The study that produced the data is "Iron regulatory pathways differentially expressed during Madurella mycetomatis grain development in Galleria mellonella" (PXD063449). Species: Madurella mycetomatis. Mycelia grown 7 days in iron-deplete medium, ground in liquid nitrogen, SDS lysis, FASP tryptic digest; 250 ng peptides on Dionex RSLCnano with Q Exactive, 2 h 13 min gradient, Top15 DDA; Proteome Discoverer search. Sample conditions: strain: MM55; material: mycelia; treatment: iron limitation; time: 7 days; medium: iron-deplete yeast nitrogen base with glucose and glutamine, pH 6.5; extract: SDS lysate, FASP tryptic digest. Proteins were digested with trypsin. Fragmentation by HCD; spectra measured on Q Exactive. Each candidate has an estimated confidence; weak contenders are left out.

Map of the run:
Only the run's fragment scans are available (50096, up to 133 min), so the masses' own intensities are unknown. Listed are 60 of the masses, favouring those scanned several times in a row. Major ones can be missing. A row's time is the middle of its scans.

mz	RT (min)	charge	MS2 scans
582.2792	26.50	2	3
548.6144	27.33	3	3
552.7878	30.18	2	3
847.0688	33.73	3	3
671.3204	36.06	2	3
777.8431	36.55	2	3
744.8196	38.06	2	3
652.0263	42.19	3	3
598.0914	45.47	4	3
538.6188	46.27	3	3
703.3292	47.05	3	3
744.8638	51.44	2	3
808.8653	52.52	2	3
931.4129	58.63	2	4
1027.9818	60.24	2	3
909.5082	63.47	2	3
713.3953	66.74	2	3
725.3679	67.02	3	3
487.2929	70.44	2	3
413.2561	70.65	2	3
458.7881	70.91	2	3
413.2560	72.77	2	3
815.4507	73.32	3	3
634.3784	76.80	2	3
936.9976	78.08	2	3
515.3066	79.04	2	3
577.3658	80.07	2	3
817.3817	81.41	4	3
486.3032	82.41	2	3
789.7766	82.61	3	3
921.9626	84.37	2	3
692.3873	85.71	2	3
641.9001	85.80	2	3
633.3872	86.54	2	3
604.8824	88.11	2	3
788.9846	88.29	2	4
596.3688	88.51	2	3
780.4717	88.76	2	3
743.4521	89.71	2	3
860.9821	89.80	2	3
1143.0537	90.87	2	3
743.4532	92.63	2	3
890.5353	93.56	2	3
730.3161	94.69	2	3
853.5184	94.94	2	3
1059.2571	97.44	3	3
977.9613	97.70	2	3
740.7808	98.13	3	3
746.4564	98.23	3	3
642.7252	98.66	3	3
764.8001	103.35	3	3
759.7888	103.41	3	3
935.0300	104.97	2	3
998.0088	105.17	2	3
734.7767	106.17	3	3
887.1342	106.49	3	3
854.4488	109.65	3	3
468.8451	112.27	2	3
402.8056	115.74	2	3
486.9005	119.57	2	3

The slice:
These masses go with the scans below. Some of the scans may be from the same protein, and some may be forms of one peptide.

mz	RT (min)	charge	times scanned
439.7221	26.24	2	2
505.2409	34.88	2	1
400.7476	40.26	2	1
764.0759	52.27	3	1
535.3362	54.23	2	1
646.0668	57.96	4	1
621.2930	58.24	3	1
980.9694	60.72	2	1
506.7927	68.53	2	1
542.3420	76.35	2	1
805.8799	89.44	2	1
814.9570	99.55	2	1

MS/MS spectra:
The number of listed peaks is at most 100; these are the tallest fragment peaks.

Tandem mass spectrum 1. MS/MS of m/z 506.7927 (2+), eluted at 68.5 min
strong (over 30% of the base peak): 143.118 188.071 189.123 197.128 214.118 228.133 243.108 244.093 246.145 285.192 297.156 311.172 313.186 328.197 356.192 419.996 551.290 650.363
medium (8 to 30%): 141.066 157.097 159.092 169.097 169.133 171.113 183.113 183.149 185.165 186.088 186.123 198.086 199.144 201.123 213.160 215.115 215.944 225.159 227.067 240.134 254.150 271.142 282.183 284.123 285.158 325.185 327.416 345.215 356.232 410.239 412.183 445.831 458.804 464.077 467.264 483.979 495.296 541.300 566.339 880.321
Hits:
  GAGGLVGGVVGGL: confident, 99%
From: Uncharacterized protein (MMYC01_201829, A0A175WDJ7)
Peak identities: 171.113 is y2-H2O | 186.088 is b3 | 189.123 is y2 | 215.115 is a4 | 228.133 is y3-H2O | 243.108 is b4 | 246.145 is y3 | 328.197 is a5 | 345.215 is y4 | 356.192 is b5 | 551.290 is b8-H2O | 650.363 is b9-H2O

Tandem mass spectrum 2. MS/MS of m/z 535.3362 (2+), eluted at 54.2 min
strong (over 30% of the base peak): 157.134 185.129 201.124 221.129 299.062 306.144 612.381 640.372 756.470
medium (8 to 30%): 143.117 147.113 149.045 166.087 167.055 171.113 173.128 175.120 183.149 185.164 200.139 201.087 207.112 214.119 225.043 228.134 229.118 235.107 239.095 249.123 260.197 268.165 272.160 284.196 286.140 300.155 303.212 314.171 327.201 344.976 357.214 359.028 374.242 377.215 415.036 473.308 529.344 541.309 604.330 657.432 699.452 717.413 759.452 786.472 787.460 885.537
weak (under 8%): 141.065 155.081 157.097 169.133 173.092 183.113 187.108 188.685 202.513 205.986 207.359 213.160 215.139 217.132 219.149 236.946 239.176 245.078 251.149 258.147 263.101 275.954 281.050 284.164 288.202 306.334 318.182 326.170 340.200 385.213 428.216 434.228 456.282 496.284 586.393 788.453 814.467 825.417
Hits:
  ALVEAIVNLK: confident, 99%
From: Uncharacterized protein (MMYC01_201829, A0A175WDJ7)
Peak identities: 147.113 is y1 | 157.134 is a2 | 185.129 is b2 | 260.197 is y2 | 284.196 is b3 | 300.155 is internal VEA | 314.171 is internal EAI | 327.201 is internal IVN | 357.214 is y3-NH3 | 374.242 is y3 | 456.282 is y4-NH3 | 473.308 is y4 | 586.393 is y5 | 657.432 is y6 | 786.472 is y7 | 885.537 is y8

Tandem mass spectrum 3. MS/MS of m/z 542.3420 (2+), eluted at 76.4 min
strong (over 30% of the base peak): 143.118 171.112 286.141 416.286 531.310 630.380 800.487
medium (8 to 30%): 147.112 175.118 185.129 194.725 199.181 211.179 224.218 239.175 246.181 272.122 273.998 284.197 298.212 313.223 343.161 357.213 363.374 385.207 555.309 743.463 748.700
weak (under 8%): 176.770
Hits:
  GLLGLVDGLVK: confident, 99%
From: Uncharacterized protein (MMYC01_201829, A0A175WDJ7)
Peak identities: 143.118 is a2 | 147.112 is y1 | 171.112 is b2 | 246.181 is y2 | 272.122 is internal VDG | 284.197 is b3 | 286.141 is internal DGL | 385.207 is internal GLVD | 416.286 is y4 | 531.310 is y5 | 630.380 is y6 | 743.463 is y7 | 800.487 is y8

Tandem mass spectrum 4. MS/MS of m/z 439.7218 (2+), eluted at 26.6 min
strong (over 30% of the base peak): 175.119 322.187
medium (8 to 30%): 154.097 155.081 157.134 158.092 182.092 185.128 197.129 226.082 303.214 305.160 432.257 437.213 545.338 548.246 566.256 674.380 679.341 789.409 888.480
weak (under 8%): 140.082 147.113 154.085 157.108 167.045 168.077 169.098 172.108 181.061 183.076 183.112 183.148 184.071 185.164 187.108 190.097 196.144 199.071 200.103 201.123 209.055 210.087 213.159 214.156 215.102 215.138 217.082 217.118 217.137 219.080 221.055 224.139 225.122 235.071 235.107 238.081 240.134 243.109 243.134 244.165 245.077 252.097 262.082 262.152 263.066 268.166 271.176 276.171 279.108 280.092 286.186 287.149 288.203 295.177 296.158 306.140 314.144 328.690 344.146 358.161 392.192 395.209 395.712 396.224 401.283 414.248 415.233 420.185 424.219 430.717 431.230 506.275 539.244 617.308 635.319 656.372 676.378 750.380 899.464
Hits:
  QALEDFR: confident, 99%
From: Fructose-bisphosphate aldolase (MMYC01_201349, G0Z837)
Peak identities: 157.108 is y1-H2O | 157.134 is internal AL-CO | 158.092 is y1-NH3 | 172.108 is a2 | 175.119 is y1 | 182.092 is b2-H2O | 183.076 is b2-NH3 | 185.128 is internal AL | 200.103 is b2 | 215.138 is internal LE-CO | 217.082 is internal ED-CO | 225.122 is internal LE-H2O | 243.134 is internal LE | 245.077 is internal ED | 295.177 is b3-H2O | 296.158 is b3-NH3 | 305.160 is y2-NH3 | 322.187 is y2 | 358.161 is internal LED | 420.185 is y3-NH3 | 424.219 is b4-H2O | 430.717 is precursor-H2O^2 | 437.213 is y3 | 539.244 is b5-H2O | 548.246 is y4-H2O | 566.256 is y4 | 679.341 is y5 | 750.380 is y6

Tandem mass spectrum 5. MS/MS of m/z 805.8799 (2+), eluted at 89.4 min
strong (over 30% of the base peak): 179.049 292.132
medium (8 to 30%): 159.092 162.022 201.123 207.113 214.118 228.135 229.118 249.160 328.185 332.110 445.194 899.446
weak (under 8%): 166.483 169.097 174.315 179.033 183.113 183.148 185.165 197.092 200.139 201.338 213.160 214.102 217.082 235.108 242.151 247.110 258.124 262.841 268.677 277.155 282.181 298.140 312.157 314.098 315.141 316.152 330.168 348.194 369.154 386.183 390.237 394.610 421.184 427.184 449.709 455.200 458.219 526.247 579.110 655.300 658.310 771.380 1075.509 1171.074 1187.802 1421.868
Hits:
  VNLDTDLQWAYLC(cam): confident, 99%
From: Fructose-bisphosphate aldolase (MMYC01_201349, G0Z837)
Peak identities: 159.092 is W immonium | 179.049 is y1 | 197.092 is b2-NH3 | 200.139 is internal NL-CO | 201.123 is internal LD-CO | 207.113 is internal AY-CO | 214.118 is b2 | 217.082 is internal DT | 228.135 is internal NL | 229.118 is internal LD | 235.108 is internal AY | 242.151 is internal LQ | 249.160 is internal YL-CO | 258.124 is internal WA | 277.155 is internal YL | 292.132 is y2 | 312.157 is internal LDT-H2O | 314.098 is internal DTD-H2O | 330.168 is internal LDT | 332.110 is internal DTD | 348.194 is internal AYL | 386.183 is internal QWA | 421.184 is internal WAY | 445.194 is internal LDTD | 455.200 is y3 | 526.247 is b5-NH3 | 658.310 is b6 | 771.380 is b7 | 899.446 is b8

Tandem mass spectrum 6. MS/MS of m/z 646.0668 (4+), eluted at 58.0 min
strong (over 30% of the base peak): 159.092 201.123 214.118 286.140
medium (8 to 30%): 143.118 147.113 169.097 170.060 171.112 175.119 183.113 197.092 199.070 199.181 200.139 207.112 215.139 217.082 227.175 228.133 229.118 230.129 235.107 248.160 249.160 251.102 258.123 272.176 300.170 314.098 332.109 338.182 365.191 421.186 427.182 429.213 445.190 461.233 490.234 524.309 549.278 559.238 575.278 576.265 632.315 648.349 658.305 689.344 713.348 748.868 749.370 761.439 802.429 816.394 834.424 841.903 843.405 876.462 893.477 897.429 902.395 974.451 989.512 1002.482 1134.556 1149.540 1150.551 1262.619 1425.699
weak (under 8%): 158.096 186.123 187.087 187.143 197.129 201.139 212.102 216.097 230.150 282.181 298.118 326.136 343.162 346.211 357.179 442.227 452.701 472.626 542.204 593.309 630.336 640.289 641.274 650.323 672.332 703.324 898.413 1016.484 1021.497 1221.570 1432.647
Relative to scan 5, this peptide measures about 970.49 Da heavier. Recurring here: scan 5's b2 and b6. Shifted by that mass: scan 5's y1 to 1149.540 (y9 here), y2 to 1262.619 (y10 here), y3 to 1425.699 (y11 here).
Hits:
  VNLDTDLQWAYLC(cam)GHRDYITK: confident, 99%
From: Fructose-bisphosphate aldolase (MMYC01_201349, G0Z837)
Peak identities: 147.113 is y1 | 159.092 is W immonium | 186.123 is a2 | 197.092 is b2-NH3 | 214.118 is b2 | 230.150 is y2-H2O | 248.160 is y2 | 314.098 is internal DTD-H2O | 332.109 is internal DTD | 343.162 is internal NLD | 357.179 is internal DLQ | 421.186 is internal WAY | 442.227 is b4 | 445.190 is internal LDTD | 524.309 is y4 | 575.278 is y9^2 | 640.289 is b6-H2O | 641.274 is b6-NH3 | 658.305 is b6 | 713.348 is y11^2 | 748.868 is y12^2 | 749.370 is y12^2 M+1 | 841.903 is y13^2 | 897.429 is y14-NH3^2 | 989.512 is y8 | 1149.540 is y9 | 1150.551 is y9 M+1 | 1262.619 is y10 | 1425.699 is y11

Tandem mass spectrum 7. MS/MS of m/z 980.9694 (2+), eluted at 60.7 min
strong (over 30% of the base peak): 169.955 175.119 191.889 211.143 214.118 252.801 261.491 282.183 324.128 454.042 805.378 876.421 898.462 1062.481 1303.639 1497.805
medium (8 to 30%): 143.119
Hits:
  VNLDTDLQWAYLC(cam)GHR: fairly confident, 90%
From: Fructose-bisphosphate aldolase (MMYC01_201349, G0Z837)
Peak identities: 175.119 is y1 | 214.118 is b2 | 805.378 is y6 | 876.421 is y7 | 1303.639 is y10

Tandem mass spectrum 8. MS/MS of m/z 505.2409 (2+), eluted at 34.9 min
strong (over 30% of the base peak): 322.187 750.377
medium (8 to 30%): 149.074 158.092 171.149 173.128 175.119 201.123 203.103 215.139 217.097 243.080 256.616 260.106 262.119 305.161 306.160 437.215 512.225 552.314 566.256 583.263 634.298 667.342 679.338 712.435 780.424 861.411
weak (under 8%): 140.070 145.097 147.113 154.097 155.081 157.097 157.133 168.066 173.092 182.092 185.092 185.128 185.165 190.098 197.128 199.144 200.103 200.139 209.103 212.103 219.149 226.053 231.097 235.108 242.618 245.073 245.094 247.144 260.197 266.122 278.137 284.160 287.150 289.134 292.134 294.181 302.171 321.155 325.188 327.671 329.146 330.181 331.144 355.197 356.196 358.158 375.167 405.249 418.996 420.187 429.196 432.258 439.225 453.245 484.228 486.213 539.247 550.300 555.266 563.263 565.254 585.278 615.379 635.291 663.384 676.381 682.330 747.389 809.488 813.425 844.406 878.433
Compared with scan 4, this peptide measures about 131.04 Da heavier. Shared peaks include scan 4's y1, y2, y3, y4, y5 and y6. Shifted by that mass: scan 4's b2 to 331.144 (b3 here).
Hits:
  MQALEDFR: confident, 99%
From: Fructose-bisphosphate aldolase (MMYC01_201349, G0Z837)
Peak identities: 158.092 is y1-NH3 | 175.119 is y1 | 243.080 is b2-NH3 | 260.106 is b2 | 305.161 is y2-NH3 | 322.187 is y2 | 331.144 is b3 | 358.158 is internal LED | 420.187 is y3-NH3 | 429.196 is internal ALED | 437.215 is y3 | 566.256 is y4 | 679.338 is y5 | 750.377 is y6 | 861.411 is y7-NH3 | 878.433 is y7

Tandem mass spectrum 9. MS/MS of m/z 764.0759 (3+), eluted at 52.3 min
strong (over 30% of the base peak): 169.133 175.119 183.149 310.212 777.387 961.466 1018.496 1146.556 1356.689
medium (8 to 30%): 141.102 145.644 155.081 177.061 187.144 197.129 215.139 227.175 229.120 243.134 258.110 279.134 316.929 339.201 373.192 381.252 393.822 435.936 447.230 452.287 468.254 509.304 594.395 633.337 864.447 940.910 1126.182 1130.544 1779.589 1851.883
Hits:
  GIPVLAAPSQPIQGPSGSSVGNTR: fairly confident, 90%
From: NADH dehydrogenase (Ubiquinone) complex I, assembly factor 6 (MMYC01_201058, A0A175WHU1)
Peak identities: 175.119 is y1 | 310.212 is internal IPV | 339.201 is internal QPI | 381.252 is internal PVLA | 447.230 is y4 | 452.287 is internal PVLAA | 633.337 is y6 | 777.387 is y8 | 961.466 is y10 | 1018.496 is y11 | 1146.556 is y12 | 1356.689 is y14

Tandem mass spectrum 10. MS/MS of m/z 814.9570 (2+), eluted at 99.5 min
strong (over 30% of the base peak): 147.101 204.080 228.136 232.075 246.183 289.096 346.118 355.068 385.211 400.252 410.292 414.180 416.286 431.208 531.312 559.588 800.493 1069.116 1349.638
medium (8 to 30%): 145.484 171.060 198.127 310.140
Compared with scan 3, this peptide measures about 545.23 Da heavier. Shared peaks include scan 3's y2, y4, y5 and y8.
Hits:
  C(cam)AGGLSGLLGLVDGLVK: fairly confident, 90%
From: Uncharacterized protein (MMYC01_201829, A0A175WDJ7)
Peak identities: 204.080 is a2 | 228.136 is internal GGL | 232.075 is b2 | 246.183 is y2 | 289.096 is b3 | 346.118 is b4 | 385.211 is internal GLVD | 416.286 is y4 | 531.312 is y5 | 800.493 is y8

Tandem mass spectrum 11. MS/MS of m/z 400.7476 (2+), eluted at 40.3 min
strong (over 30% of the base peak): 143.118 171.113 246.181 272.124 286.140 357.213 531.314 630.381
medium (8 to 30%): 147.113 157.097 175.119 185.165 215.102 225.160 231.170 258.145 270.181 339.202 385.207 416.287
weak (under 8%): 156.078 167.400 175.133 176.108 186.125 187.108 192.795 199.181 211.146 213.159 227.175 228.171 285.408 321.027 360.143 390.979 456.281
Compared with scan 3, this peptide measures about 283.19 Da lighter. The peaks in common include scan 3's b2, y1, y2, y4, y5 and y6.
Hits:
  GLVDGLVK: confident, 98%
From: Uncharacterized protein (MMYC01_201829, A0A175WDJ7)
Peak identities: 143.118 is a2 | 147.113 is y1 | 171.113 is b2 | 185.165 is internal LV-CO | 187.108 is internal VD-CO | 213.159 is internal LV | 215.102 is internal VD | 228.171 is y2-H2O | 246.181 is y2 | 270.181 is b3 | 272.124 is internal VDG | 286.140 is internal DGL | 357.213 is a4 | 385.207 is b4 | 416.287 is y4 | 531.314 is y5 | 630.381 is y6

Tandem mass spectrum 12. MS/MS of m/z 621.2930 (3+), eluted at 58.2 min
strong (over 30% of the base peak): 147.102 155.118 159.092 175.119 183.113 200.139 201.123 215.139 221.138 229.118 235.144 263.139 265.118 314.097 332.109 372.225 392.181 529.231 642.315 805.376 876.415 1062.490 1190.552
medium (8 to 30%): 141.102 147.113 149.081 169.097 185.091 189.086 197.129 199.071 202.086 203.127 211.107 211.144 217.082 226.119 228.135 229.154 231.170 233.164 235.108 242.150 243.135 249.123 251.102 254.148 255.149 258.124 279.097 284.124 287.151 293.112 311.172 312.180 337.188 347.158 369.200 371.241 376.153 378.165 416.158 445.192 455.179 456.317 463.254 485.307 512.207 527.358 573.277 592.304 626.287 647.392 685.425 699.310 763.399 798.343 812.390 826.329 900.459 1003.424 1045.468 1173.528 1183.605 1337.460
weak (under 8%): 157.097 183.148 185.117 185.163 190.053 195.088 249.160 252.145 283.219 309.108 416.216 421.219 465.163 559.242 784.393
Against scan 7, the neutral mass is about 99.07 Da lighter. Shared peaks include scan 7's y1, y6 and y7.
Hits:
  NLDTDLQWAYLC(cam)GHR: confident, 99%
From: Fructose-bisphosphate aldolase (MMYC01_201349, G0Z837)
Peak identities: 159.092 is W immonium | 175.119 is y1 | 200.139 is a2 | 211.107 is b2-NH3 | 228.135 is b2 | 265.118 is y4^2 | 312.180 is y2 | 314.097 is internal DTD-H2O | 332.109 is internal DTD | 369.200 is y3 | 445.192 is internal LDTD | 512.207 is y4-NH3 | 529.231 is y4 | 559.242 is b5 | 642.315 is y5 | 805.376 is y6 | 876.415 is y7 | 1045.468 is y8-NH3 | 1062.490 is y8 | 1173.528 is y9-NH3 | 1190.552 is y9

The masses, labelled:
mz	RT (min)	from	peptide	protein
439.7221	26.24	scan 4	QALEDFR	Fructose-bisphosphate aldolase (G0Z837)
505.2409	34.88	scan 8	MQALEDFR	Fructose-bisphosphate aldolase (G0Z837)
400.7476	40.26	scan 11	GLVDGLVK	Uncharacterized protein (A0A175WDJ7)
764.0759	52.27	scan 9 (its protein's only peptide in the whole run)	GIPVLAAPSQPIQGPSGSSVGNTR	NADH dehydrogenase (Ubiquinone) complex I, assembly factor 6 (A0A175WHU1) (rests on one peptide)
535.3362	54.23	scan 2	ALVEAIVNLK	Uncharacterized protein (A0A175WDJ7)
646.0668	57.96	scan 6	VNLDTDLQWAYLC(cam)GHRDYITK	Fructose-bisphosphate aldolase (G0Z837)
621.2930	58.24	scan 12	NLDTDLQWAYLC(cam)GHR	Fructose-bisphosphate aldolase (G0Z837)
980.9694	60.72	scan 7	VNLDTDLQWAYLC(cam)GHR	Fructose-bisphosphate aldolase (G0Z837)
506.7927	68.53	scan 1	GAGGLVGGVVGGL	Uncharacterized protein (A0A175WDJ7)
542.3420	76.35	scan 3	GLLGLVDGLVK	Uncharacterized protein (A0A175WDJ7)
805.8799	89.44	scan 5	VNLDTDLQWAYLC(cam)	Fructose-bisphosphate aldolase (G0Z837)
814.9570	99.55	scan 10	C(cam)AGGLSGLLGLVDGLVK	Uncharacterized protein (A0A175WDJ7)

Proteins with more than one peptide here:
- Scans 1, 2, 3, 10 and 11: 5 peptides of Uncharacterized protein (MMYC01_201829, A0A175WDJ7). These scans cover residues 113-122 and 236-265 of its 267 residues.
- Scans 4, 5, 6, 7, 8 and 12: 6 peptides of Fructose-bisphosphate aldolase (MMYC01_201349, G0Z837). These scans cover residues 290-310 and 351-358 of its 363 residues.